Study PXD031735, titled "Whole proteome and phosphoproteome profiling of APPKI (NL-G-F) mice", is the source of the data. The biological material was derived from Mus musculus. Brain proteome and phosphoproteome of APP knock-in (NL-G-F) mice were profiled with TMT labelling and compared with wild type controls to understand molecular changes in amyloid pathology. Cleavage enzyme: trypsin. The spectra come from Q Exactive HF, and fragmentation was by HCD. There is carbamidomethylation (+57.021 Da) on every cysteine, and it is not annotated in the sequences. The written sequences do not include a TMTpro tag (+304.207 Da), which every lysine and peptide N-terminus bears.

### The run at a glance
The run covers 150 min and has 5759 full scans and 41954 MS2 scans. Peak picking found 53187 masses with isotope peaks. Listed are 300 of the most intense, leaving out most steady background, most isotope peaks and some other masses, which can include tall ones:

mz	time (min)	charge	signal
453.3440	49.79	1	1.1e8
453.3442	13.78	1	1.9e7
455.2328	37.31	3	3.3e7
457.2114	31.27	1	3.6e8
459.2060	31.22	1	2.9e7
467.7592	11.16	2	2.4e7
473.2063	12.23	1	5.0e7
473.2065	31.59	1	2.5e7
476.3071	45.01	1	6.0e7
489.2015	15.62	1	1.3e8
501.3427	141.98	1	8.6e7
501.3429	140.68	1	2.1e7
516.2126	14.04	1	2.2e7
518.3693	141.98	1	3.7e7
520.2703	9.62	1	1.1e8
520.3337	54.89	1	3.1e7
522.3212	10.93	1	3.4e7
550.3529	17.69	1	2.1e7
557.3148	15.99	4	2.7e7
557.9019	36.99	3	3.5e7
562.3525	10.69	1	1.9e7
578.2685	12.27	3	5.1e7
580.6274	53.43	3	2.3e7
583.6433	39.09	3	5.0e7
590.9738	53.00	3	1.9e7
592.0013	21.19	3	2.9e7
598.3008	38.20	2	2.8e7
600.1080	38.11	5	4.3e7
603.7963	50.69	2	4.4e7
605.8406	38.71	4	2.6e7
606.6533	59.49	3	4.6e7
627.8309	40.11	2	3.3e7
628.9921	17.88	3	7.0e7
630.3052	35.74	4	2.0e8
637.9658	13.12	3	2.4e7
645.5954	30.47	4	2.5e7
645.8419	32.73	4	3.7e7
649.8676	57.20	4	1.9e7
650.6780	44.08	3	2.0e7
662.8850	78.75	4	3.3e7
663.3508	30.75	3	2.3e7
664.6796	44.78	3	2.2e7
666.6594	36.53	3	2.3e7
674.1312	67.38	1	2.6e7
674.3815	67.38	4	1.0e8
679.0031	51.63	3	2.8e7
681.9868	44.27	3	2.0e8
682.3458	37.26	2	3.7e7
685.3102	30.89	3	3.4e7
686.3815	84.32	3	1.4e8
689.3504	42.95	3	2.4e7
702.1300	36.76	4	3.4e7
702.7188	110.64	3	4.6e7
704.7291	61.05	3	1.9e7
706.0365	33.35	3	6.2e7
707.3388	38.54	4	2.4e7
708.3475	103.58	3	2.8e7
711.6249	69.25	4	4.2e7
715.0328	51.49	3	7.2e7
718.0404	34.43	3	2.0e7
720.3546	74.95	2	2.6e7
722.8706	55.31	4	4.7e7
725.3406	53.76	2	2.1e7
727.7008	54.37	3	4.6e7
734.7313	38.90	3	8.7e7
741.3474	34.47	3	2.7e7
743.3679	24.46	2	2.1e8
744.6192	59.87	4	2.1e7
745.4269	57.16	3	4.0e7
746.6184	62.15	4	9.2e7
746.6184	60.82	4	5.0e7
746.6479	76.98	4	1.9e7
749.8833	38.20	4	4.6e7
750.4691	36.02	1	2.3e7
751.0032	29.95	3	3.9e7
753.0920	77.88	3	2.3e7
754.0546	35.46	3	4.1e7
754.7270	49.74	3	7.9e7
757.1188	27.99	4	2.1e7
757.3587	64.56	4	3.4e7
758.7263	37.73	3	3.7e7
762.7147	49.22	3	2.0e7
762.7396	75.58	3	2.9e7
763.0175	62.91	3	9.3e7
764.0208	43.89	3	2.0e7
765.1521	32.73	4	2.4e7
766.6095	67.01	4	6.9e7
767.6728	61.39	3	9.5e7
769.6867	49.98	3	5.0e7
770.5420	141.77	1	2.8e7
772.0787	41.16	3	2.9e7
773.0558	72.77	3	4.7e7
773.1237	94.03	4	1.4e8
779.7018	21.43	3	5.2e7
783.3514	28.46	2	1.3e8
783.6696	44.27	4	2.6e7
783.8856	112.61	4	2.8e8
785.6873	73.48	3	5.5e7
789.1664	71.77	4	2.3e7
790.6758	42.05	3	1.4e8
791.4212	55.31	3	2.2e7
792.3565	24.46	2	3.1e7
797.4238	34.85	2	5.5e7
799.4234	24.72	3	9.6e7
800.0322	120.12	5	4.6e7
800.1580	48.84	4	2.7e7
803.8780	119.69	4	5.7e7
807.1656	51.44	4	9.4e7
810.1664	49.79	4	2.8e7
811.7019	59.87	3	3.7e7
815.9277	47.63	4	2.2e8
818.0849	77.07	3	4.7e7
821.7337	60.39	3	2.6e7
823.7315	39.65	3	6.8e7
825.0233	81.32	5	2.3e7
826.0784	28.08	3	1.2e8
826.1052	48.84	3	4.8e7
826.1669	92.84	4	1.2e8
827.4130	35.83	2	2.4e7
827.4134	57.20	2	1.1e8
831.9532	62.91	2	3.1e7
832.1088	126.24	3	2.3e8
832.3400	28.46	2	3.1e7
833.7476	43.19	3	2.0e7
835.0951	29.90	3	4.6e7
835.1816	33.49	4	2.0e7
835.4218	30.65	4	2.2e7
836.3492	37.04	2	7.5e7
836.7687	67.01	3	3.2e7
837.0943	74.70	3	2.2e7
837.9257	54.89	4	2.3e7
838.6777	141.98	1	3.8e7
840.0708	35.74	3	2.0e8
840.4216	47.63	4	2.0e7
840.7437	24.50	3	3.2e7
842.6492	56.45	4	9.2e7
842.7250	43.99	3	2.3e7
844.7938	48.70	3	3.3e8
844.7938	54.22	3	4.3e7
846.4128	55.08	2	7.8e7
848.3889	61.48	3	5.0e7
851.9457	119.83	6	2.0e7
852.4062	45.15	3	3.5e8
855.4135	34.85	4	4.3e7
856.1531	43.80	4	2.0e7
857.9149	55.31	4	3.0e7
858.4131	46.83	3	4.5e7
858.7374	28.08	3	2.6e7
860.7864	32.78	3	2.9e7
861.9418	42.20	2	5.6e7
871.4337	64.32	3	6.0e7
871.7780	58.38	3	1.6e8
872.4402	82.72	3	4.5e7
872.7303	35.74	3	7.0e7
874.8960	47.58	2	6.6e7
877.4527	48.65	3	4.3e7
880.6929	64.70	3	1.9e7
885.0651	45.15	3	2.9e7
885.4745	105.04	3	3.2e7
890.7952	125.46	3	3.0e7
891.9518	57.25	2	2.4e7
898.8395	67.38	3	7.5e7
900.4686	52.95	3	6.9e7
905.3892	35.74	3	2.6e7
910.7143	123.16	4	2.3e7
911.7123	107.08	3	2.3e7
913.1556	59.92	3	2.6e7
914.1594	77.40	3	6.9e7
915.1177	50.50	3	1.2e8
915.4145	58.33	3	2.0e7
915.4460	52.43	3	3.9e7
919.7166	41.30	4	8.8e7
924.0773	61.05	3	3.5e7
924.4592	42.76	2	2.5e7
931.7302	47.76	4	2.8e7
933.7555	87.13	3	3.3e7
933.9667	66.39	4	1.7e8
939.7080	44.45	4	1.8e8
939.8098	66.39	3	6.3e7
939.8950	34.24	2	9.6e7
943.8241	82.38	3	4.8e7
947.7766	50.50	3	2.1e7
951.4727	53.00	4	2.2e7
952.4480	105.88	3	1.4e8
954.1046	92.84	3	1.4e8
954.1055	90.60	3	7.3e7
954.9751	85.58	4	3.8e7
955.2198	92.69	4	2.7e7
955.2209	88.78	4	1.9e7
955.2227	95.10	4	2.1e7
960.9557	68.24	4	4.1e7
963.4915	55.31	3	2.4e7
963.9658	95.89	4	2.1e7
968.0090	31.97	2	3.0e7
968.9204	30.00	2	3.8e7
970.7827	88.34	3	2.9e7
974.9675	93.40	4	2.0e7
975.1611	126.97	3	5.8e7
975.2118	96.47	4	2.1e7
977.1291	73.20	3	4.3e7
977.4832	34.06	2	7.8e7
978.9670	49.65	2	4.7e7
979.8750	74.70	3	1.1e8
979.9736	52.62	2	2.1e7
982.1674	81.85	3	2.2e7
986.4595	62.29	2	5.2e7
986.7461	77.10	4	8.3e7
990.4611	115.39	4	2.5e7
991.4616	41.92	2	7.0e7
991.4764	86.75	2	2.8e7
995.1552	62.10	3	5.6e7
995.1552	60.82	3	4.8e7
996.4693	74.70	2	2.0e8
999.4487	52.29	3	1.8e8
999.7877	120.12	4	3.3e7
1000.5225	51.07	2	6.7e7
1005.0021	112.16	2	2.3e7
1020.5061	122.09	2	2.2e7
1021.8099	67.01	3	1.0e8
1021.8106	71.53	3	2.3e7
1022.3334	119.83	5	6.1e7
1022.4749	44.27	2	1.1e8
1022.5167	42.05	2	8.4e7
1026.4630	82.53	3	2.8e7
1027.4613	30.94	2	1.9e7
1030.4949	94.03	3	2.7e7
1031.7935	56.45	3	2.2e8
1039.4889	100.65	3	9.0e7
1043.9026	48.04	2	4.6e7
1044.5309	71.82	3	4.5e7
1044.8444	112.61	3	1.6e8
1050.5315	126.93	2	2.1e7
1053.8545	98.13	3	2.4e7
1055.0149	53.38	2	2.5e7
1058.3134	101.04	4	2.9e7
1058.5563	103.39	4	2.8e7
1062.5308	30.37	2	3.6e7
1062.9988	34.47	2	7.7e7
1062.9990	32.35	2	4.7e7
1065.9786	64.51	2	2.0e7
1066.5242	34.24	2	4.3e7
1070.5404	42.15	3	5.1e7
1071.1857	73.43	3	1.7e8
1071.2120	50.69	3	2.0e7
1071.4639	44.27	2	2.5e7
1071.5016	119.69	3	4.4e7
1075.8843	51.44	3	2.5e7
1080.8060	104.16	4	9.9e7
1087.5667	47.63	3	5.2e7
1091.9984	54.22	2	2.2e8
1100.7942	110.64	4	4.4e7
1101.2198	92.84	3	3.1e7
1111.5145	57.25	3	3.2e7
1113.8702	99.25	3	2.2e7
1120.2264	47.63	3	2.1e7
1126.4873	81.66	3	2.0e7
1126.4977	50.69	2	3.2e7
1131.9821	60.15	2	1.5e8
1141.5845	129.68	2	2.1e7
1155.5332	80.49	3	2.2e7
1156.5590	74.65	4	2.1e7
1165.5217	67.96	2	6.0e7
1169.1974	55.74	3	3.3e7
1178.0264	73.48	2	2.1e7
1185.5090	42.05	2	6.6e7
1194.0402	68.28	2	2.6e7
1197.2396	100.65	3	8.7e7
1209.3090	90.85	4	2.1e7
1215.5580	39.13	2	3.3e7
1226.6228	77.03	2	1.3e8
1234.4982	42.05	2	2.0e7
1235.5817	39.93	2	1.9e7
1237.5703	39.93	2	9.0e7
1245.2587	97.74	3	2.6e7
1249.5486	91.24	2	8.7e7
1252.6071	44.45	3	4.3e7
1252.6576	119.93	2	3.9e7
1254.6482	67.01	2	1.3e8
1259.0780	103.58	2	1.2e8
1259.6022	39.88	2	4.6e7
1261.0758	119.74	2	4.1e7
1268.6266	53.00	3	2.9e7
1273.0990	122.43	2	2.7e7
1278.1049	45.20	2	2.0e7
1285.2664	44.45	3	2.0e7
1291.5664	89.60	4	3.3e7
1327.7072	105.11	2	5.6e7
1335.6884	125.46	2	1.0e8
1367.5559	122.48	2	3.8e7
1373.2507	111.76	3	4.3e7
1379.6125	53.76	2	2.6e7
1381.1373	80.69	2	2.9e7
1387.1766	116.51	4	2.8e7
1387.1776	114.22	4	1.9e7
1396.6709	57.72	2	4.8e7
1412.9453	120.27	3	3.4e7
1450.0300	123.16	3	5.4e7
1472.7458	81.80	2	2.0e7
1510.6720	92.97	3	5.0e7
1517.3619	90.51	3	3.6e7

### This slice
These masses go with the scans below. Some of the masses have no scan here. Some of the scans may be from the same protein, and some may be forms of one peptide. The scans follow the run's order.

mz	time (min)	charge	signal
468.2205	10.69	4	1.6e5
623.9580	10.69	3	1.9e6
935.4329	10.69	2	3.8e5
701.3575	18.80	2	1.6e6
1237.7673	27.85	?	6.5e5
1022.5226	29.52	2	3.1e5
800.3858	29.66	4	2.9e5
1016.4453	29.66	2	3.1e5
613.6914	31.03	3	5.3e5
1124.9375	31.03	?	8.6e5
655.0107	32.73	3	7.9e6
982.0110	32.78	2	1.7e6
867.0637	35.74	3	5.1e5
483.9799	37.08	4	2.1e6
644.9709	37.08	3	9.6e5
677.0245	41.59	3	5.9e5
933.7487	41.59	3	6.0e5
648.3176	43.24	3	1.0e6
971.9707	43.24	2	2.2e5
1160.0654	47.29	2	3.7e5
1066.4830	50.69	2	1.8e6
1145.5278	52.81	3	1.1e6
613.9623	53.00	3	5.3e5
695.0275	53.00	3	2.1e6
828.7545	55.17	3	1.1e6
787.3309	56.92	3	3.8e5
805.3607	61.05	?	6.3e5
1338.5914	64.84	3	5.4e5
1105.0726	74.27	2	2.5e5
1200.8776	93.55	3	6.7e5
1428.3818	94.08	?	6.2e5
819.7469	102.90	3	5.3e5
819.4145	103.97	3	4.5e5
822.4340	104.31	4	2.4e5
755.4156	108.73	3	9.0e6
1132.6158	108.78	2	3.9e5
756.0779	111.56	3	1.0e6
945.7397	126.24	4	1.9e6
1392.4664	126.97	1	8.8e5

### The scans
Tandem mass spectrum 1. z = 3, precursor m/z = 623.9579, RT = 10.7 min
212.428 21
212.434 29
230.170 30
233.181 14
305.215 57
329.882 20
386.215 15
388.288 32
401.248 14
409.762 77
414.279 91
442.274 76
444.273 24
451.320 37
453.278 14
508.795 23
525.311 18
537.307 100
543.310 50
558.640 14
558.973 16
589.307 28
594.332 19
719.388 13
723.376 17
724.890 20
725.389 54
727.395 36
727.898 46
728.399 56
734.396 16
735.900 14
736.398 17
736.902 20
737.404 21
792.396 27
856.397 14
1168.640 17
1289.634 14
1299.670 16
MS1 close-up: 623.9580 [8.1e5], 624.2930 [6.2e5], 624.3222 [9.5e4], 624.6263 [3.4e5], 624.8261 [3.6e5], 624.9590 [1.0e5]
Sequence: HM(ox)S(ph)ES(ph)PNRK (confidence 99%)
Peak labels:
305.22: intact tag
401.25: y4-NH3++
409.76: y4++
414.28: a1+
442.27: b1+
444.27: y5-H3PO4++
451.32: y1+
508.80: y6-H3PO4++
525.31: b2-CH4SO+
589.31: b2+

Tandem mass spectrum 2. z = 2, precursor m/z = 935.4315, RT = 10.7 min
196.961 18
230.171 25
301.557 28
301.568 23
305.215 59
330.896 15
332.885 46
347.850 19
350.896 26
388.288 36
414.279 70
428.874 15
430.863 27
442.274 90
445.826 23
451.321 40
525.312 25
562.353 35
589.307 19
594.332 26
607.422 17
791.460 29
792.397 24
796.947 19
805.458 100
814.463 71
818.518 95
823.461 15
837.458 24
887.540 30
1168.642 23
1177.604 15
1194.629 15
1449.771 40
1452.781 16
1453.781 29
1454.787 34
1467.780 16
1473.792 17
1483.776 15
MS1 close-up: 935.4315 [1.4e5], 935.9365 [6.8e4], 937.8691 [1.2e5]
The same neutral mass as scan 1, at another charge and at about the same time. Shared peaks include scan 1's b1+, b2+ and y1+.
Sequence: HM(ox)S(ph)ES(ph)PNRK (confidence 99%)
Peak labels:
305.22: intact tag
414.28: a1+
442.27: b1+
451.32: y1+
525.31: b2-CH4SO+
589.31: b2+
607.42: y2+
818.52: y4+
887.54: y5-H3PO4+

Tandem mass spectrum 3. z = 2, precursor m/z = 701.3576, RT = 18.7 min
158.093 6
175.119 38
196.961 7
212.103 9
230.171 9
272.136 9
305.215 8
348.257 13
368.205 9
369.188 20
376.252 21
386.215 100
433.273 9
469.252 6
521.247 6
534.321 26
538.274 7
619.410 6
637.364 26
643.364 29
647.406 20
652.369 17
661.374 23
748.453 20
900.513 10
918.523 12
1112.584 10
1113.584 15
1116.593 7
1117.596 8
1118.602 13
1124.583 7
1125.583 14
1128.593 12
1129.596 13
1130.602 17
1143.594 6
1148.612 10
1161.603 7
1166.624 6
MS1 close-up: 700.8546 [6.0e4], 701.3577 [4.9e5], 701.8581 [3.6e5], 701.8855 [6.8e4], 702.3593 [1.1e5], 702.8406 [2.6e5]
Sequence: AGTITST(ph)PNR (confidence 98%)
Peak labels:
158.09: y1-NH3+
175.12: y1+
212.10: internal PN
272.14: y2-NH3+
305.22: intact tag
348.26: a1+
368.21: y3-H2O+
369.19: y3-NH3+
376.25: b1+
386.22: y3+
433.27: b2+
469.25: y4-H3PO4+
534.32: b3+
619.41: a4+
647.41: b4+
652.37: prec-H3PO4++
748.45: b5+
918.52: b7-H3PO4+

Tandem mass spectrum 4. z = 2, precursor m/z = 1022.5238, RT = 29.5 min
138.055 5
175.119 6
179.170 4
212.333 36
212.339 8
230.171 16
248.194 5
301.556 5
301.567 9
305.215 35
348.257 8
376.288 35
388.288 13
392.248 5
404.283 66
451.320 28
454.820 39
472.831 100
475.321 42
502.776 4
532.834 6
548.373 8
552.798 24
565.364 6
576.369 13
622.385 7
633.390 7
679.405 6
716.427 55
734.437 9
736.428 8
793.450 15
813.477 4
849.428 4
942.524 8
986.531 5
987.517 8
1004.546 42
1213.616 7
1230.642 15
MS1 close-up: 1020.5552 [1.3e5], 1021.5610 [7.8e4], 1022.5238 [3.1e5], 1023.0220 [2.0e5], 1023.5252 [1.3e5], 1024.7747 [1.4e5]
Sequence: VATGT(ph)PEPNGGGGNK (confidence 99%)
Peak labels:
305.22: intact tag
376.29: a1+
404.28: b1+
451.32: y1+
475.32: b2+
502.78: y8++
548.37: a3+
565.36: y2+
576.37: b3+
622.39: y3+
633.39: b4+
679.41: y4+
716.43: b5-H3PO4+
736.43: y5+
793.45: y6+
813.48: b6-H3PO4+
942.52: b7-H3PO4+
987.52: y8-NH3+
1004.55: y8+
1213.62: y10-NH3+
1230.64: y10+

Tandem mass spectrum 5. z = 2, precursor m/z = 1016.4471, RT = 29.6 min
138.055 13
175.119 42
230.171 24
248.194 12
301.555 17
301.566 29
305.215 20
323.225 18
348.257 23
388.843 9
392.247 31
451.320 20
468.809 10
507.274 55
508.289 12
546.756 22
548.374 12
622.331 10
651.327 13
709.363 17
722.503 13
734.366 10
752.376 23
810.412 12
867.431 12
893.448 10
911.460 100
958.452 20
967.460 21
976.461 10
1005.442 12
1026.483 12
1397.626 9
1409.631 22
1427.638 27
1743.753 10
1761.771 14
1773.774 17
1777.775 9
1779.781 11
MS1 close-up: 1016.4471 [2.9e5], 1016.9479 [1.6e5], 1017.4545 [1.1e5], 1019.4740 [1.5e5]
Sequence: SDGSTSS(ph)DTTSNSFVR (confidence 60%); SDGSTS(ph)SDTTSNSFVR (confidence 35%)
The site of the modification is ambiguous.
Peak labels for the leading candidate:
175.12: y1+
305.22: intact tag
392.25: b1+
507.27: b2+
508.29: y4+
622.33: y5+
651.33: b4+
709.36: y6+
734.37: b5-H2O+
752.38: b5+
810.41: y7+
893.45: y8-H2O+
911.46: y8+
967.46: prec-H3PO4++
1026.48: y9+
1427.64: y14-H3PO4+

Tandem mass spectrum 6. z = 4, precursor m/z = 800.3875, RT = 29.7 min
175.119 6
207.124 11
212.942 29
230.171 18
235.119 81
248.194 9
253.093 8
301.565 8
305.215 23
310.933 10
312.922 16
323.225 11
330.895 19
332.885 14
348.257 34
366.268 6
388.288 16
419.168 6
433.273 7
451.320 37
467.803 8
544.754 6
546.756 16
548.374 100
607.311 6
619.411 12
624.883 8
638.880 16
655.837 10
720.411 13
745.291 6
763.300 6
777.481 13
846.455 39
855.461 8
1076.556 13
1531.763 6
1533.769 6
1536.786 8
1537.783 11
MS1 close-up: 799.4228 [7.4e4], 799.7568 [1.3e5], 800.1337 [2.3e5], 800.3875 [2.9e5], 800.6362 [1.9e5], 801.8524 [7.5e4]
Sequence: QKS(ph)EGGVYHDPHS(ph)DDGTAPK picked at isotope +1 (confidence 95%)
Peak labels:
207.12: internal PH-CO
235.12: internal PH
253.09: internal HD
305.22: intact tag
433.27: b1+
451.32: y1+
467.80: b3-H3PO4++
548.37: y2+
607.31: y9-H3PO4++
619.41: y3+
638.88: b7-H3PO4++
655.84: y10-H3PO4++
720.41: b8-H3PO4++
777.48: y5+
846.46: b10-H3PO4++
1076.56: y8-H3PO4+
1537.78: b8+

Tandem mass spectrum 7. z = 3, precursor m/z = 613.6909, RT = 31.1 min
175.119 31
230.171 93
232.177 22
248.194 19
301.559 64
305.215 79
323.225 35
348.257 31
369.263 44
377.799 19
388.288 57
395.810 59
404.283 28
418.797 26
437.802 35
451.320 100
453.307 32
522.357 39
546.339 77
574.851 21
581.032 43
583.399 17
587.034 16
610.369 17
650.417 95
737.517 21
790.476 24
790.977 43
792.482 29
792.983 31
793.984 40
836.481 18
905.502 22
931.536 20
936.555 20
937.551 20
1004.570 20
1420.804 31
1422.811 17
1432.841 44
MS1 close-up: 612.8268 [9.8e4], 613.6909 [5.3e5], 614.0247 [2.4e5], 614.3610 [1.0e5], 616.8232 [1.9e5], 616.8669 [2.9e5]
Sequence: KVS(ph)ADGAAK (confidence 99%)
Peak labels:
305.22: intact tag
369.26: b1++
418.80: b2++
451.32: y1+
453.31: b3-H3PO4++
522.36: y2+
546.34: b5-H3PO4++
574.85: b6-H3PO4++
581.03: prec-H3PO4+++
610.37: b7-H3PO4++
650.42: y4+
737.52: b1+
836.48: y6+
905.50: y7-H3PO4+
1004.57: y8-H3PO4+

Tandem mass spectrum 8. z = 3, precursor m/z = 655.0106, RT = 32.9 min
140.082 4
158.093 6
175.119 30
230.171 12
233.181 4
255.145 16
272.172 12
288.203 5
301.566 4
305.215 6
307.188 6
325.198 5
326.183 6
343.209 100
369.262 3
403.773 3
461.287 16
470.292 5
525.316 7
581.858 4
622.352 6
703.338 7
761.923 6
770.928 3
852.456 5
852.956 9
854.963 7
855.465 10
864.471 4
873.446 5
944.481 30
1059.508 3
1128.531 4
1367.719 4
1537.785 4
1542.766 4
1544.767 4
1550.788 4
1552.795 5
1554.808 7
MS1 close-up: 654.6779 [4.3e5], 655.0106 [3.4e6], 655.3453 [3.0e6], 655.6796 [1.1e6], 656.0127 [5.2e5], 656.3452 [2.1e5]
Sequence: KS(ph)DAGISSADAPR (confidence 99%)
Peak labels:
158.09: y1-NH3+
175.12: y1+
255.15: y2-NH3+
272.17: y2+
305.22: intact tag
325.20: y3-H2O+
326.18: y3-NH3+
343.21: y3+
369.26: b1++
403.77: b2-H3PO4++
461.29: b3-H3PO4++
525.32: b5-H3PO4++
581.86: b6-H3PO4++
622.35: prec-H3PO4+++
703.34: y7+
761.92: b10-H3PO4++
873.45: y9+
944.48: y10+
1059.51: y11+
1128.53: y12-H3PO4+

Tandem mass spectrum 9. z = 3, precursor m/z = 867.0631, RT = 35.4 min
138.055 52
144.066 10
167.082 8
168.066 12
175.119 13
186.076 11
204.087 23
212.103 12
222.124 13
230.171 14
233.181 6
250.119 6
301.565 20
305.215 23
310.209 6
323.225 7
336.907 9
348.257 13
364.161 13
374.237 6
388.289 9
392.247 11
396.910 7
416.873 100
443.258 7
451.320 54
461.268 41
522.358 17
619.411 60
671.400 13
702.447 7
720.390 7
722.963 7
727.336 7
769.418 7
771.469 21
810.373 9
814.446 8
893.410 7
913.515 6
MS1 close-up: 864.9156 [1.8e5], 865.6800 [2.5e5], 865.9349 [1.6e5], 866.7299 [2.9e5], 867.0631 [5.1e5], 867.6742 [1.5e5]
Sequence: no reliable match

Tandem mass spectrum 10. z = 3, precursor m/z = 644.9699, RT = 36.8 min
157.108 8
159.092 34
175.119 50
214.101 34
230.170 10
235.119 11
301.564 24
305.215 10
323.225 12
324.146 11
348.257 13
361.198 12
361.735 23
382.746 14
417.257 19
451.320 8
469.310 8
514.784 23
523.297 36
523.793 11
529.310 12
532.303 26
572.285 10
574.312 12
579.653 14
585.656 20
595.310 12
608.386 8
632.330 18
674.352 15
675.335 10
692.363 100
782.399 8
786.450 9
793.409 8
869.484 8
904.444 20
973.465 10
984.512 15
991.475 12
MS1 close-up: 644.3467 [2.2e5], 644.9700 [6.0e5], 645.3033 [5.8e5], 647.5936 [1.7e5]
Sequence: FRRS(ph)ET(ph)PPHWR (confidence 99%)
Peak labels:
157.11: y1-H2O+
159.09: immonium W
175.12: y1+
235.12: internal PH
305.22: intact tag
324.15: internal HW
361.20: y2+
382.75: b3++
417.26: b4-H3PO4++
572.29: b6-H3PO4++
595.31: y4+
608.39: b2+
675.34: y5-NH3+
692.36: y5+
904.44: y7-H3PO4+

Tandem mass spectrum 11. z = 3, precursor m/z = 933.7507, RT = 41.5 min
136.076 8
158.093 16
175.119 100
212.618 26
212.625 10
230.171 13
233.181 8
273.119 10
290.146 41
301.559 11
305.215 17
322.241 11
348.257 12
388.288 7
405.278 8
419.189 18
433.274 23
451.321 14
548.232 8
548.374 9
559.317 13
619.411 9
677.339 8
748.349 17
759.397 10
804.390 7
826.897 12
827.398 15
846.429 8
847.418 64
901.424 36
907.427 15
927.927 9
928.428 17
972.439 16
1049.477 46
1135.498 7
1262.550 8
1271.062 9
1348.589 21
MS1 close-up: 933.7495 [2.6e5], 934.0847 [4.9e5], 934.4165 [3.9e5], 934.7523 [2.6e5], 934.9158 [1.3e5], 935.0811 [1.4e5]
Sequence: QGS(ph)AESYTSRPSDSDVSLEEDR (confidence 90%); QGSAES(ph)YTSRPSDSDVSLEEDR (confidence 5%)
The site of the modification is ambiguous.
Peak labels for the leading candidate:
136.08: immonium Y
158.09: y1-NH3+
175.12: y1+
273.12: y2-NH3+
290.15: y2+
305.22: intact tag
405.28: a1+
419.19: y3+
433.27: b1+
548.23: y4+
559.32: b3-H3PO4+
677.34: b10-H3PO4++
748.35: y6+
759.40: b5-H3PO4+
826.90: b13-H3PO4++
827.40: b13-H3PO4++ isotope
846.43: b6-H3PO4+
847.42: y7+
927.93: b15-H3PO4++
928.43: y16++
1049.48: y9+
1348.59: y12+

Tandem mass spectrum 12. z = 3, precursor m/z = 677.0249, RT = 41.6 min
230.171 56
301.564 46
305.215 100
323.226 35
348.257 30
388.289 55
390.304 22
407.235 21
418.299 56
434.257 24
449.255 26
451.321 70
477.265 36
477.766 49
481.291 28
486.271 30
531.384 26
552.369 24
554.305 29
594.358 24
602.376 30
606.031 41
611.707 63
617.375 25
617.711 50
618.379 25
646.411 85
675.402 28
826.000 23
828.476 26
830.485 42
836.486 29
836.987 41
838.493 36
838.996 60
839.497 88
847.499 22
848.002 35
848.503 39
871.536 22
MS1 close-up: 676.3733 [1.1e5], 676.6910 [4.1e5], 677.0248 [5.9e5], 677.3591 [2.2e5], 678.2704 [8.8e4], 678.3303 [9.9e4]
Sequence: LLDRS(ph)PSRS(ph)TK picked at isotope +1 (confidence 40%); LLDRS(ph)PS(ph)RSTK picked at isotope +1 (confidence 35%)
The site of the modification is ambiguous.
Peak labels for the leading candidate:
305.22: intact tag
390.30: a1+
418.30: b1+
451.32: y1+
481.29: y6-H3PO4++
531.38: b2+
552.37: y2+
646.41: b3+
871.54: b5-H3PO4+

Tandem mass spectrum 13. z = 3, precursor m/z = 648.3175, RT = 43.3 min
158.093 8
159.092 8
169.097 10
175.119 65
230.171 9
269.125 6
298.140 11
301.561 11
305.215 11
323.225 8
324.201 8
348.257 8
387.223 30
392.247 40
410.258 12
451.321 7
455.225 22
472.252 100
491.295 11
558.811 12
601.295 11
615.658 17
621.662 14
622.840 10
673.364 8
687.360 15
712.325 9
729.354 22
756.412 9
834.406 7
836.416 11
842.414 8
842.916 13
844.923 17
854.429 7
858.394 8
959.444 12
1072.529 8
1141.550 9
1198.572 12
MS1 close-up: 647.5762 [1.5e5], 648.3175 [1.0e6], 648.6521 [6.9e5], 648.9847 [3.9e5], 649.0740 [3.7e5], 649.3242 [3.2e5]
Sequence: WRGS(ph)LTEQEPAER (confidence 99%)
Peak labels:
158.09: y1-NH3+
159.09: immonium W
169.10: internal PA
175.12: y1+
298.14: internal EPA
305.22: intact tag
324.20: b2++
387.22: b4-H3PO4++
455.23: y4-NH3+
472.25: y4+
491.30: b1+
558.81: b7-H3PO4++
601.30: y5+
615.66: prec-H3PO4+++
622.84: b8-H3PO4++
687.36: b9-H3PO4++
712.33: y6-NH3+
729.35: y6+
858.39: y7+
959.44: y8+
1072.53: y9+
1141.55: y10-H3PO4+
1198.57: y11-H3PO4+

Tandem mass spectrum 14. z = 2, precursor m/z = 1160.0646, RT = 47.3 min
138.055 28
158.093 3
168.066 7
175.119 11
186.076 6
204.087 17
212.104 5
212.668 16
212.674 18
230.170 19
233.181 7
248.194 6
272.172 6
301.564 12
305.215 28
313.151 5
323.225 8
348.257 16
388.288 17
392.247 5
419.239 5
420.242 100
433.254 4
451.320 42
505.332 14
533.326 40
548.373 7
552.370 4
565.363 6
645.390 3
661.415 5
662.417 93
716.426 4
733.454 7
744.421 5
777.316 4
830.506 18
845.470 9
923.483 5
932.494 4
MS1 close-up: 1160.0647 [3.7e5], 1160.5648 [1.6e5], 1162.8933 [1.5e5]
Sequence: DIPNTSS(ph)M(ox)ENPAPNK (confidence 75%); DIPNTS(ph)SM(ox)ENPAPNK (confidence 20%)
The site of the modification is ambiguous.
Peak labels for the leading candidate:
212.10: internal PN
305.22: intact tag
313.15: internal PNT
392.25: a1+
420.24: b1+
451.32: y1+
505.33: a2+
533.33: b2+
565.36: y2+
645.39: y3-NH3+
662.42: y3+
716.43: y4-NH3+
733.45: y4+
744.42: b4+
830.51: y5+
845.47: b5+
932.49: b6+

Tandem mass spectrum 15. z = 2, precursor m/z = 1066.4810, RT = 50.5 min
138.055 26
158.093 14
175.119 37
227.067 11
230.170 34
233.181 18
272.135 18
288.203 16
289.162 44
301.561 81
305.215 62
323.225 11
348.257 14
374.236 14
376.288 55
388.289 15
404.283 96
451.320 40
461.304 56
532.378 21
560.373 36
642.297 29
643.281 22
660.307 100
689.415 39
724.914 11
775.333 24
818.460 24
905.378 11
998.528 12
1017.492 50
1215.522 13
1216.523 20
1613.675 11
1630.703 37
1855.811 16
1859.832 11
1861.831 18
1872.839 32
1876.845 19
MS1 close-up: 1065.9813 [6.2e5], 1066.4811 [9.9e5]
Sequence: VGVEELS(ph)EEDQNENR picked at isotope +1 (confidence 99%)
Peak labels:
158.09: y1-NH3+
175.12: y1+
272.14: y2-NH3+
289.16: y2+
305.22: intact tag
376.29: a1+
404.28: b1+
461.30: b2+
532.38: a3+
560.37: b3+
642.30: y5-H2O+
643.28: y5-NH3+
660.31: y5+
689.42: b4+
775.33: y6+
818.46: b5+
1215.52: y10-H3PO4+
1216.52: y10-H3PO4+ isotope

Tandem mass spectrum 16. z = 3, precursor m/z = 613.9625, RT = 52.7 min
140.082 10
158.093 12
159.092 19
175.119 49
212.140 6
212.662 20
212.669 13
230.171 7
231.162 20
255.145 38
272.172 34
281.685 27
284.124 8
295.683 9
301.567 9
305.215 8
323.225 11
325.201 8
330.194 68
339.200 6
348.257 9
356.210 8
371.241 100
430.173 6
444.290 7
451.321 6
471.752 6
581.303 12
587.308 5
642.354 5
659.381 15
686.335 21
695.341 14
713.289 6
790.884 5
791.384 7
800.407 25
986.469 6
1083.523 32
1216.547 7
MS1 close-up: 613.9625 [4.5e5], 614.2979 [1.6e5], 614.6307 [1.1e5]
Sequence: RES(ph)PGEWGADVPR (confidence 99%)
Peak labels:
158.09: y1-NH3+
159.09: immonium W
175.12: y1+
231.16: b1++
255.15: y2-NH3+
272.17: y2+
284.12: internal PGE
295.68: b2++
305.22: intact tag
330.19: b3-H3PO4++
371.24: y3+
430.17: internal GEWG
471.75: b6-H3PO4++
581.30: prec-H3PO4+++
659.38: b3-H3PO4+
686.34: b10-H3PO4++
800.41: y7+
986.47: y9+
1083.52: y10+

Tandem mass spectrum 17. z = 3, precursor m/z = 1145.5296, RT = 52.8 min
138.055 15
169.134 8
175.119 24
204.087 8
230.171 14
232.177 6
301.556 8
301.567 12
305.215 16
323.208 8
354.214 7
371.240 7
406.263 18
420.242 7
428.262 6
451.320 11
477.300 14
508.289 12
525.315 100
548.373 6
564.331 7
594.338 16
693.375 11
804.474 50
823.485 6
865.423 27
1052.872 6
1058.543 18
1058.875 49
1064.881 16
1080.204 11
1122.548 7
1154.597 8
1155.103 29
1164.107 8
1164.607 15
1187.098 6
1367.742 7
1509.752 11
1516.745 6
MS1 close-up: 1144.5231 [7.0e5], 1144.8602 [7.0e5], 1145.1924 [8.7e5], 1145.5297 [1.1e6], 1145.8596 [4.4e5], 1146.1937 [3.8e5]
Sequence: TASEGDGGAAGGAGTAGGRPM(ox)SVAGS(ph)PLS(ph)PGPVR picked at isotope +2 (confidence 70%); TASEGDGGAAGGAGTAGGRPM(ox)S(ph)VAGSPLS(ph)PGPVR picked at isotope +2 (confidence 10%); TASEGDGGAAGGAGT(ph)AGGRPM(ox)SVAGSPLS(ph)PGPVR picked at isotope +2 (confidence 5%)
The site of the modification is ambiguous.
Peak labels for the leading candidate:
175.12: y1+
305.22: intact tag
354.21: y3-NH3+
371.24: y3+
406.26: b1+
428.26: y4+
477.30: b2+
508.29: y5-NH3+
525.32: y5+
564.33: b3+
594.34: y6-H3PO4+
693.38: b4+
804.47: y8-H3PO4+
865.42: b6+

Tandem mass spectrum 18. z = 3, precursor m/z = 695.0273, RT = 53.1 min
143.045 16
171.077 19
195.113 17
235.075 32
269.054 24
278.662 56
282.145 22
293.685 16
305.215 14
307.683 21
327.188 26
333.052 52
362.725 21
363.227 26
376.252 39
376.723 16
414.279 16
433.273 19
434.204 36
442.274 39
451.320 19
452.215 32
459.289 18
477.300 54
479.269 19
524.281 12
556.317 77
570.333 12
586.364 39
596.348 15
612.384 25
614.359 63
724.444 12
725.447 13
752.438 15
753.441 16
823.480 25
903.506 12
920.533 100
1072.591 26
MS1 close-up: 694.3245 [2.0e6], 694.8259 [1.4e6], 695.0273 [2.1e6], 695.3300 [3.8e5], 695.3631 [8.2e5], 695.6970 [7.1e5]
Sequence: ATHPPSST(ph)PPNPLLNR (confidence 50%); ATHPPSS(ph)TPPNPLLNR (confidence 20%); ATHPPS(ph)STPPNPLLNR (confidence 15%)
The site of the modification is ambiguous.
Peak labels for the leading candidate:
282.15: internal PPS
305.22: intact tag
307.68: b3++
376.25: b1+
459.29: b2-H2O+
477.30: b2+
586.36: a3+
596.35: b3-H2O+
612.38: y5+
614.36: b3+
823.48: y7+
903.51: y8-NH3+
920.53: y8+

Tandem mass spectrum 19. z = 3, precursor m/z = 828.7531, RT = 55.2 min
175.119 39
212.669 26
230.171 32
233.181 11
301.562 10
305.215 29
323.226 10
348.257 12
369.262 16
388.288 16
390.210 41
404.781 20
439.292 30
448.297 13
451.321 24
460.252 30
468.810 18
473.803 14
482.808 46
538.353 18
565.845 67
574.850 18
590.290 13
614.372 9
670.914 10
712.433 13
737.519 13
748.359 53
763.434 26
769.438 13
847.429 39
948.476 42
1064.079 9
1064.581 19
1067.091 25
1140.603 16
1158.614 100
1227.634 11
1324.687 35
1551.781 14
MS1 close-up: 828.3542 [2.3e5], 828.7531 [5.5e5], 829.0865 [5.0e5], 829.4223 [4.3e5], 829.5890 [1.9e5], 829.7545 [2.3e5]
Sequence: KASS(ph)PS(ph)PLTVGTAESQR (confidence 90%); KAS(ph)SPS(ph)PLTVGTAESQR (confidence 10%)
The site of the modification is ambiguous.
Peak labels for the leading candidate:
175.12: y1+
305.22: intact tag
369.26: b1++
390.21: y3+
404.78: b2++
439.29: b3-H2O++
448.30: b3++
482.81: b4-H3PO4++
590.29: y5+
737.52: b1+
748.36: y7+
847.43: y8+
948.48: y9+
1140.60: y11-H2O+
1158.61: y11+
1227.63: y12-H3PO4+
1324.69: y13-H3PO4+

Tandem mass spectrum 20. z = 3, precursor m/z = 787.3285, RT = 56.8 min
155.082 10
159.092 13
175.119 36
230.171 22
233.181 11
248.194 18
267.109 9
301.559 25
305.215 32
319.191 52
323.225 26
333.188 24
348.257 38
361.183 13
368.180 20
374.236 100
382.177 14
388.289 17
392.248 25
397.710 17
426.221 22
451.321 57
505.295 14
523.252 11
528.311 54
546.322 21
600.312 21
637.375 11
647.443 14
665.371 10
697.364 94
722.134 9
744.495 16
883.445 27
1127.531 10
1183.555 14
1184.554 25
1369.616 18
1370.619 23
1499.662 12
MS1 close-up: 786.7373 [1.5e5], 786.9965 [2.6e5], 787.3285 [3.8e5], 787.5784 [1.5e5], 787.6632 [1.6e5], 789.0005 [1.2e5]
Sequence: S(ph)PGHEGEGGGEWPGIS(ph)GER picked at isotope +1 (confidence 99%)
Peak labels:
159.09: immonium W
175.12: y1+
305.22: intact tag
333.19: b4-H3PO4++
361.18: y3+
382.18: b4++
397.71: b5-H3PO4++
426.22: b6-H3PO4++
528.31: b3-H3PO4+
600.31: y6-H3PO4+
665.37: b4-H3PO4+
697.36: y7-H3PO4+
883.45: y8-H3PO4+
1183.56: y12-H3PO4+
1184.55: y12-H3PO4+ isotope
1369.62: y14-H3PO4+
1370.62: y14-H3PO4+ isotope

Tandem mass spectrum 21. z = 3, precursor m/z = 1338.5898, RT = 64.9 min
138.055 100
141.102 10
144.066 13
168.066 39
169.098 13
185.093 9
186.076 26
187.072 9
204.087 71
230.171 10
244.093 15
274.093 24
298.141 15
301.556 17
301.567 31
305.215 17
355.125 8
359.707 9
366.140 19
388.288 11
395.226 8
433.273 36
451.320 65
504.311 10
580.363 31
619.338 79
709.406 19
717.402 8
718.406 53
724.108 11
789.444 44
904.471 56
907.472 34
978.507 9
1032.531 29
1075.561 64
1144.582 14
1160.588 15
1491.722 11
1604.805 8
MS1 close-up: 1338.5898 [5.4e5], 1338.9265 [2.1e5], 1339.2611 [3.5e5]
Sequence: QADVADQQTTELPAENGETENQS(ph)PAS(ph)EEEK (confidence 90%); QADVADQQTTELPAENGET(ph)ENQSPAS(ph)EEEK (confidence 5%)
The site of the modification is ambiguous.
Peak labels for the leading candidate:
141.10: internal PA-CO
169.10: internal PA
187.07: internal AD
244.09: internal DQ
298.14: internal PAE
305.22: intact tag
433.27: b1+
451.32: y1+
504.31: b2+
580.36: y2+
619.34: b3+
709.41: y3+
718.41: b4+
789.44: b5+
904.47: b6+
907.47: y5-H3PO4+
978.51: y6-H3PO4+
1032.53: b7+
1075.56: y7-H3PO4+
1160.59: b8+
1491.72: b11+
1604.81: b12+

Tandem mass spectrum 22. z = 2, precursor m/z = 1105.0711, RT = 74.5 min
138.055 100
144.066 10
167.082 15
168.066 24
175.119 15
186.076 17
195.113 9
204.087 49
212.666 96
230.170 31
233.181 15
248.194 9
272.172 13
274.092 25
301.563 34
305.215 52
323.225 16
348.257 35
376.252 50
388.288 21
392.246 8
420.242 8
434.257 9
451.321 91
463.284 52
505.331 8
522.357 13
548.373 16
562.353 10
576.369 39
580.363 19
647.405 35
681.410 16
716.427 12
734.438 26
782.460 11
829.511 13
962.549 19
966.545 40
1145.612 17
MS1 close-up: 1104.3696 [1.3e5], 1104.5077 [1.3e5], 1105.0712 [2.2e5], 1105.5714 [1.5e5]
Sequence: ASLASLDS(ph)NPSTTEK (confidence 99%)
Peak labels:
305.22: intact tag
348.26: a1+
376.25: b1+
451.32: y1+
463.28: b2+
548.37: a3+
562.35: y2-H2O+
576.37: b3+
580.36: y2+
647.41: b4+
681.41: y3+
716.43: b5-H2O+
734.44: b5+
782.46: y4+
829.51: b6-H2O+
962.55: b7+
966.55: y6+
1145.61: b9-H3PO4+

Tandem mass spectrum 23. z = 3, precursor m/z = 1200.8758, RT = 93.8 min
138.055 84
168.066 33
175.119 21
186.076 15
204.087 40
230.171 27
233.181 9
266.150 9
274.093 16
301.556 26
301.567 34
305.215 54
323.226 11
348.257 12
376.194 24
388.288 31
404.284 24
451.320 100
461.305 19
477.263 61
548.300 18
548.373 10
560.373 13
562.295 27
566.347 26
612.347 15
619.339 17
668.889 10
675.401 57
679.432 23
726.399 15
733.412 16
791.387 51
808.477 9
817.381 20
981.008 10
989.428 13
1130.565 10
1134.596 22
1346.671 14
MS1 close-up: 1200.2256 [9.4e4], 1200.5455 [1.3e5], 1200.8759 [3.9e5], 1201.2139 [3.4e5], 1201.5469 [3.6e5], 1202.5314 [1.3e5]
Sequence: VGVDPDQDPPPNNDS(ph)FQVLQGDGM(ox)DSVGGSR picked at isotope +1 (confidence 70%); VGVDPDQDPPPNNDSFQVLQGDGM(ox)DS(ph)VGGSR picked at isotope +1 (confidence 15%)
The site of the modification is ambiguous.
Peak labels for the leading candidate:
175.12: y1+
305.22: intact tag
376.19: y4+
404.28: b1+
461.31: b2+
560.37: b3+
562.30: y6+
675.40: b4+
817.38: y9-CH4SO+
989.43: y11-CH4SO+
1130.57: b8+

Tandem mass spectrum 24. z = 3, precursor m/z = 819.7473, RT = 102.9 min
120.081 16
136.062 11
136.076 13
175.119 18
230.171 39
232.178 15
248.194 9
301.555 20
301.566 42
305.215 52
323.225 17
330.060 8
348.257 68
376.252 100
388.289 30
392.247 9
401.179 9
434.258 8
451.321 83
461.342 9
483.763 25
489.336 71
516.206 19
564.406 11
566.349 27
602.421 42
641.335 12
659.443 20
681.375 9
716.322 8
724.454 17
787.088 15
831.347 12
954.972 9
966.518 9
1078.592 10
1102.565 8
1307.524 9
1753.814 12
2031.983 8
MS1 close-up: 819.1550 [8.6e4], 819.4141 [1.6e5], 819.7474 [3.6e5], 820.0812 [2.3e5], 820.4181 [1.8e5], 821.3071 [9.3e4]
Sequence: ALLGFS(ph)SDVTDREDDK picked at isotope +1 (confidence 65%); ALLGFSS(ph)DVTDREDDK picked at isotope +1 (confidence 30%)
The site of the modification is ambiguous.
Peak labels for the leading candidate:
120.08: immonium F
305.22: intact tag
348.26: a1+
376.25: b1+
401.18: internal DRE
451.32: y1+
461.34: a2+
483.76: y5++
489.34: b2+
516.21: internal DRED
566.35: y2+
602.42: b3+
641.34: y8++
659.44: b4+
681.38: y3+
966.52: y5+

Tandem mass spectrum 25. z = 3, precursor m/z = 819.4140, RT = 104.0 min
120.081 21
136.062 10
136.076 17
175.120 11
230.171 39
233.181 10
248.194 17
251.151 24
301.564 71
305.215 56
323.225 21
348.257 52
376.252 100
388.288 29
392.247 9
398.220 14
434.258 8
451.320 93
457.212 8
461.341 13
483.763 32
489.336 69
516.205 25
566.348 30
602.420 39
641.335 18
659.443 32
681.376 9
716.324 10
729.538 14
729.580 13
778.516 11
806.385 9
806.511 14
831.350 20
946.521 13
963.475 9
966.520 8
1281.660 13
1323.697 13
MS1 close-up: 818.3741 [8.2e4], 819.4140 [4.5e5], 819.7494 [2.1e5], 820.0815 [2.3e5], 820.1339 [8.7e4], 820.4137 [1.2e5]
Sequence: ALLGFS(ph)SDVTDREDDK (confidence 60%); ALLGFSS(ph)DVTDREDDK (confidence 40%)
The site of the modification is ambiguous.
Peak labels for the leading candidate:
120.08: immonium F
305.22: intact tag
348.26: a1+
376.25: b1+
451.32: y1+
461.34: a2+
483.76: y5++
489.34: b2+
516.21: internal DRED
566.35: y2+
602.42: b3+
641.34: y8++
659.44: b4+
681.38: y3+
778.52: a5+
806.51: b5+
966.52: y5+
1281.66: y8+

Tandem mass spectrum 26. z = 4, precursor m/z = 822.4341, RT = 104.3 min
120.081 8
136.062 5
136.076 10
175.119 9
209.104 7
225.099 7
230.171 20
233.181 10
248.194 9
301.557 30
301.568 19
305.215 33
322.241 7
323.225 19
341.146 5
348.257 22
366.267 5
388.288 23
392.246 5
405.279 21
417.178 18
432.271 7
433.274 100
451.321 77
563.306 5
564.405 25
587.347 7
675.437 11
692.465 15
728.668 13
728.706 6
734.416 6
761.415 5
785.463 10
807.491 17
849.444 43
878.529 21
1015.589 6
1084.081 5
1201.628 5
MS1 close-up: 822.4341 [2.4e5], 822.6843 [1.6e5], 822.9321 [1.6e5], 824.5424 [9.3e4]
Sequence: QPGFDPWKS(ph)PENISHADQLK (confidence 75%); QPGFDPWKSPENIS(ph)HADQLK (confidence 25%)
The site of the modification is ambiguous.
Peak labels for the leading candidate:
120.08: immonium F
209.10: internal HA
225.10: internal SH
305.22: intact tag
341.15: internal PEN
405.28: a1+
417.18: internal PGFD
433.27: b1+
451.32: y1+
564.41: y2+
587.35: b3+
675.44: y3-NH3+
692.47: y3+
734.42: b4+
807.49: y4+
849.44: b5+
878.53: y5+
1015.59: y6+

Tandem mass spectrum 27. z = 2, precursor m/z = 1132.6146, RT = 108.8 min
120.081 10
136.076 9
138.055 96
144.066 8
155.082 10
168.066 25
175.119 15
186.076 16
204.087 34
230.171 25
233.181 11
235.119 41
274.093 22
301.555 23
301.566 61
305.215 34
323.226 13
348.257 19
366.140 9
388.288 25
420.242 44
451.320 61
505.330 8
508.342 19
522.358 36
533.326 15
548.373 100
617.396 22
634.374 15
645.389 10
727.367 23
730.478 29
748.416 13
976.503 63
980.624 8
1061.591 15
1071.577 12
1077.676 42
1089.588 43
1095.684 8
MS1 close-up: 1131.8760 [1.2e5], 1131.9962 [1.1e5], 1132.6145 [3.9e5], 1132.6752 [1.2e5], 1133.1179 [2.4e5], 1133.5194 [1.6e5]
Sequence: DLTNNNIPHLLS(ph)PK (confidence 90%)
Peak labels:
235.12: internal PH
305.22: intact tag
420.24: b1+
451.32: y1+
505.33: a2+
533.33: b2+
548.37: y2+
617.40: y3-H3PO4+
634.37: b3+
730.48: y4-H3PO4+
748.42: b4+
976.50: b6+
980.62: y6-H3PO4+
1061.59: a7+
1071.58: b7-H2O+
1077.68: y7-H3PO4+
1089.59: b7+

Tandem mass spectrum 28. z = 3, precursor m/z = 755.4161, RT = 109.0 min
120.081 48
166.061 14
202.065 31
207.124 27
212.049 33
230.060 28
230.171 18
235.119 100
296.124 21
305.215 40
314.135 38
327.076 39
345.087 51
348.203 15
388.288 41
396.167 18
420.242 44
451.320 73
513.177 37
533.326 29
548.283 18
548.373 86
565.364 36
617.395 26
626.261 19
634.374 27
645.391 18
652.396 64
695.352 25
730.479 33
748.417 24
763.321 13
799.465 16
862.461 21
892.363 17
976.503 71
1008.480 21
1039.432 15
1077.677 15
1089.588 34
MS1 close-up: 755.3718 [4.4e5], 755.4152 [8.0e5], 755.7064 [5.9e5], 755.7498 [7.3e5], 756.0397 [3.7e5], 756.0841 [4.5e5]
Same neutral mass as scan 27, in a different charge state and at about the same time. The peaks in common include that scan's b1+, b2+, b3+, b4+, b6+, b7+, y1+ and y2+.
Sequence: DLTNNNIPHLLS(ph)PK (confidence 99%)
Peak labels:
305.22: intact tag
348.20: internal IPH
420.24: b1+
451.32: y1+
533.33: b2+
548.37: y2+
617.40: y3-H3PO4+
634.37: b3+
730.48: y4-H3PO4+
748.42: b4+
862.46: b5+
976.50: b6+
1077.68: y7-H3PO4+
1089.59: b7+

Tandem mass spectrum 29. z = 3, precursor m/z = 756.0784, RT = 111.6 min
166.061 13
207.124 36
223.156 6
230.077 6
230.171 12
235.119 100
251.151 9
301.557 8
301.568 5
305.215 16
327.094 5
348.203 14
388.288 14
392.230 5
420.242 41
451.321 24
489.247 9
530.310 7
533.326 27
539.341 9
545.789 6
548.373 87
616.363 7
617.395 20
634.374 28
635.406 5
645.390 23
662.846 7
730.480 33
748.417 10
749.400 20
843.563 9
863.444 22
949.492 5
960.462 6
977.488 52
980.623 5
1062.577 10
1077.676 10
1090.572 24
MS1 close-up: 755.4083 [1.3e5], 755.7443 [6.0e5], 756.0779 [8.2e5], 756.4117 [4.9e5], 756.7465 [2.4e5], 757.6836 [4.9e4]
Sequence: DLTNNNIPHLLS(ph)PK picked at isotope +2 (confidence 70%)
Peak labels:
207.12: internal PH-CO
223.16: internal HL-CO
235.12: internal PH
251.15: internal HL
305.22: intact tag
348.20: internal IPH
420.24: b1+
451.32: y1+
533.33: b2+
539.34: y7-H3PO4++
548.37: y2+
616.36: b3-H2O+
617.40: y3-H3PO4+
634.37: b3+
730.48: y4-H3PO4+
748.42: b4+
843.56: y5-H3PO4+
980.62: y6-H3PO4+
1077.68: y7-H3PO4+

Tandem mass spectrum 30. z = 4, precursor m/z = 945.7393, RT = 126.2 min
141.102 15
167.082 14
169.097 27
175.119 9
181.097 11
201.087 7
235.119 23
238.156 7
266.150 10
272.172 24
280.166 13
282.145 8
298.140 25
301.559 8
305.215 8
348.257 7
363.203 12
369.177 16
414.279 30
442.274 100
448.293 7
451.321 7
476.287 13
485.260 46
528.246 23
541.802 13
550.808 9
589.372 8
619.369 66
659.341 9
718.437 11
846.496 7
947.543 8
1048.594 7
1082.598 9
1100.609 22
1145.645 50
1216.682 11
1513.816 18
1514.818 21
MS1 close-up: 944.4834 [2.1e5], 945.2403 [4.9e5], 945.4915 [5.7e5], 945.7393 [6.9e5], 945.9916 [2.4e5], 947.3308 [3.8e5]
Sequence: HPPSYTLPLS(ph)PVLS(ph)PTLPAEAPTTQVPHLPR picked at isotope +2 (confidence 35%); HPPSYT(ph)LPLS(ph)PVLSPTLPAEAPTTQVPHLPR picked at isotope +2 (confidence 10%); HPPS(ph)YTLPLS(ph)PVLSPTLPAEAPTTQVPHLPR picked at isotope +2 (confidence 10%); HPPSYT(ph)LPLSPVLS(ph)PTLPAEAPTTQVPHLPR picked at isotope +2 (confidence 10%)
The site of the modification is ambiguous.
Peak labels for the leading candidate:
141.10: internal PA-CO
169.10: internal PA
175.12: y1+
201.09: internal AE
235.12: internal PH
272.17: y2+
282.15: internal PPS
298.14: internal PAE
305.22: intact tag
369.18: internal PAEA
414.28: a1+
442.27: b1+
485.26: b6-H2O++
541.80: b7-H2O++
550.81: b7++
619.37: y5+
659.34: internal PPSYTL
718.44: y6+
846.50: y7+
947.54: y8+
1048.59: y9+
1082.60: b7-H2O+
1100.61: b7+
1145.65: y10+
1216.68: y11+
1513.82: y14+
1514.82: y14+ isotope

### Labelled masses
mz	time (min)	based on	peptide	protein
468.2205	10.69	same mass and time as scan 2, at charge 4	HM(ox)S(ph)ES(ph)PNRK	Ppig
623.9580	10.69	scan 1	HM(ox)S(ph)ES(ph)PNRK	Ppig
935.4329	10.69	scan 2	HM(ox)S(ph)ES(ph)PNRK	Ppig
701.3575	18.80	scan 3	AGTITST(ph)PNR	Ppm1h
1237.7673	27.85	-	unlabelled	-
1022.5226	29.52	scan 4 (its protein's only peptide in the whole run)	VATGT(ph)PEPNGGGGNK	Slc22a17 (rests on one peptide)
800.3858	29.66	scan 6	QKS(ph)EGGVYHDPHS(ph)DDGTAPK picked at isotope +1	Cdkl5
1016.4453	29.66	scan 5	SDGSTSS(ph)DTTSNSFVR (site uncertain)	Cacnb1 (or a close relative)
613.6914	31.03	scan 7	KVS(ph)ADGAAK	Hmgn1
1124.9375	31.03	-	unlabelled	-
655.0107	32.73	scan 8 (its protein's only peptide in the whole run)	KS(ph)DAGISSADAPR	Lingo1 (rests on one peptide)
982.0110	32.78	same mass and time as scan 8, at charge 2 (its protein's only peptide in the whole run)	KS(ph)DAGISSADAPR	Lingo1 (rests on one peptide)
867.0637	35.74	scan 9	unlabelled	-
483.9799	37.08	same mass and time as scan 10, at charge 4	FRRS(ph)ET(ph)PPHWR	Ppig
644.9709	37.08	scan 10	FRRS(ph)ET(ph)PPHWR	Ppig
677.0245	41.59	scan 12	LLDRS(ph)PSRS(ph)TK picked at isotope +1 (only a guess)	Cdkl5, if the peptide is right
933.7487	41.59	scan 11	QGS(ph)AESYTSRPSDSDVSLEEDR (site uncertain)	Cacnb1
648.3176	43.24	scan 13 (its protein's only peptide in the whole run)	WRGS(ph)LTEQEPAER	Ppp1r12b (rests on one peptide)
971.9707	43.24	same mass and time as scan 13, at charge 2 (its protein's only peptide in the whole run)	WRGS(ph)LTEQEPAER	Ppp1r12b (rests on one peptide)
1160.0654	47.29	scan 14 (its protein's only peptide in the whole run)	DIPNTSS(ph)M(ox)ENPAPNK (site uncertain)	Adgrb3 (rests on one peptide)
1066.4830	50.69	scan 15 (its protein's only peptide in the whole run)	VGVEELS(ph)EEDQNENR picked at isotope +1	Slc9a7 (rests on one peptide)
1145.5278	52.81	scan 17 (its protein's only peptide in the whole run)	TASEGDGGAAGGAGTAGGRPM(ox)SVAGS(ph)PLS(ph)PGPVR picked at isotope +2 (site uncertain)	Irs2 (rests on one peptide)
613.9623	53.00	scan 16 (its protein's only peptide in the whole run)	RES(ph)PGEWGADVPR	Lmtk3 (rests on one peptide)
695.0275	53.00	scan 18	ATHPPSST(ph)PPNPLLNR (site uncertain)	Cacnb1
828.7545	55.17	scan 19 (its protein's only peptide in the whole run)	KASS(ph)PS(ph)PLTVGTAESQR (site uncertain)	Dcp1a (rests on one peptide)
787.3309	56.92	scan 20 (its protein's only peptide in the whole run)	S(ph)PGHEGEGGGEWPGIS(ph)GER picked at isotope +1	Lmtk3 (rests on one peptide)
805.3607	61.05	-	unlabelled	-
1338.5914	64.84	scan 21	QADVADQQTTELPAENGETENQS(ph)PAS(ph)EEEK (site uncertain)	Hmgn1
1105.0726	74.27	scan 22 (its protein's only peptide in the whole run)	ASLASLDS(ph)NPSTTEK	Dock10 (rests on one peptide)
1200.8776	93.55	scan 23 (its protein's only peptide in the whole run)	VGVDPDQDPPPNNDS(ph)FQVLQGDGM(ox)DSVGGSR picked at isotope +1 (site uncertain)	Slc9a7 (rests on one peptide)
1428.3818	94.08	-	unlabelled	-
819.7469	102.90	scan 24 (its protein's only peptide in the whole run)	ALLGFS(ph)SDVTDREDDK picked at isotope +1 (site uncertain)	Strn (rests on one peptide)
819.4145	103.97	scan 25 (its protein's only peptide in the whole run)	ALLGFS(ph)SDVTDREDDK (site uncertain)	Strn (rests on one peptide)
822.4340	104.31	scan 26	QPGFDPWKS(ph)PENISHADQLK (site uncertain)	Cdkl5
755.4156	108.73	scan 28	DLTNNNIPHLLS(ph)PK	Cdkl5
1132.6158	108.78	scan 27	DLTNNNIPHLLS(ph)PK	Cdkl5
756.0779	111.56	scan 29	DLTNNNIPHLLS(ph)PK picked at isotope +2 (uncertain)	Cdkl5, if the peptide is right
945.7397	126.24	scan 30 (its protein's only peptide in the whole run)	HPPSYTLPLS(ph)PVLS(ph)PTLPAEAPTTQVPHLPR picked at isotope +2 (only a guess)	Dcp1a, if the peptide is right (rests on one peptide)
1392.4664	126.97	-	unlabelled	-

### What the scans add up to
- Scans 1, 2 and 10: 2 peptides of Peptidyl-prolyl cis-trans isomerase G (Ppig, A2AR02). These scans cover residues 351-361 and 409-417 of its 752 residues.
- Scans 5, 11 and 18: 3 peptides of Voltage-dependent L-type calcium channel subunit beta-1 (Cacnb1, Q8R3Z5). These scans cover residues 41-78 and 411-426 of its 597 residues. 1 of the peptides could also come from a close relative.
- Scans 6, 26, 27 and 28: 3 peptides of Cyclin-dependent kinase-like 5 (Cdkl5, Q3UTQ8). These scans cover residues 396-409, 679-698 and 753-772 of its 938 residues. Scans 12 and 29 may belong here too.
- Scans 7 and 21: 2 peptides of Non-histone chromosomal protein HMG-14 (Hmgn1, P18608). These scans cover residues 5-13 and 62-91 of its 96 residues.
- Scans 15 and 23: 2 peptides of Sodium/hydrogen exchanger 7 (Slc9a7, Q8BLV3). These scans cover residues 540-554 and 560-590 of its 726 residues.
- Scans 16 and 20: 2 peptides of non-specific serine/threonine protein kinase (Lmtk3, A0A3B2WCD2). These scans cover residues 877-908 of its 1446 residues.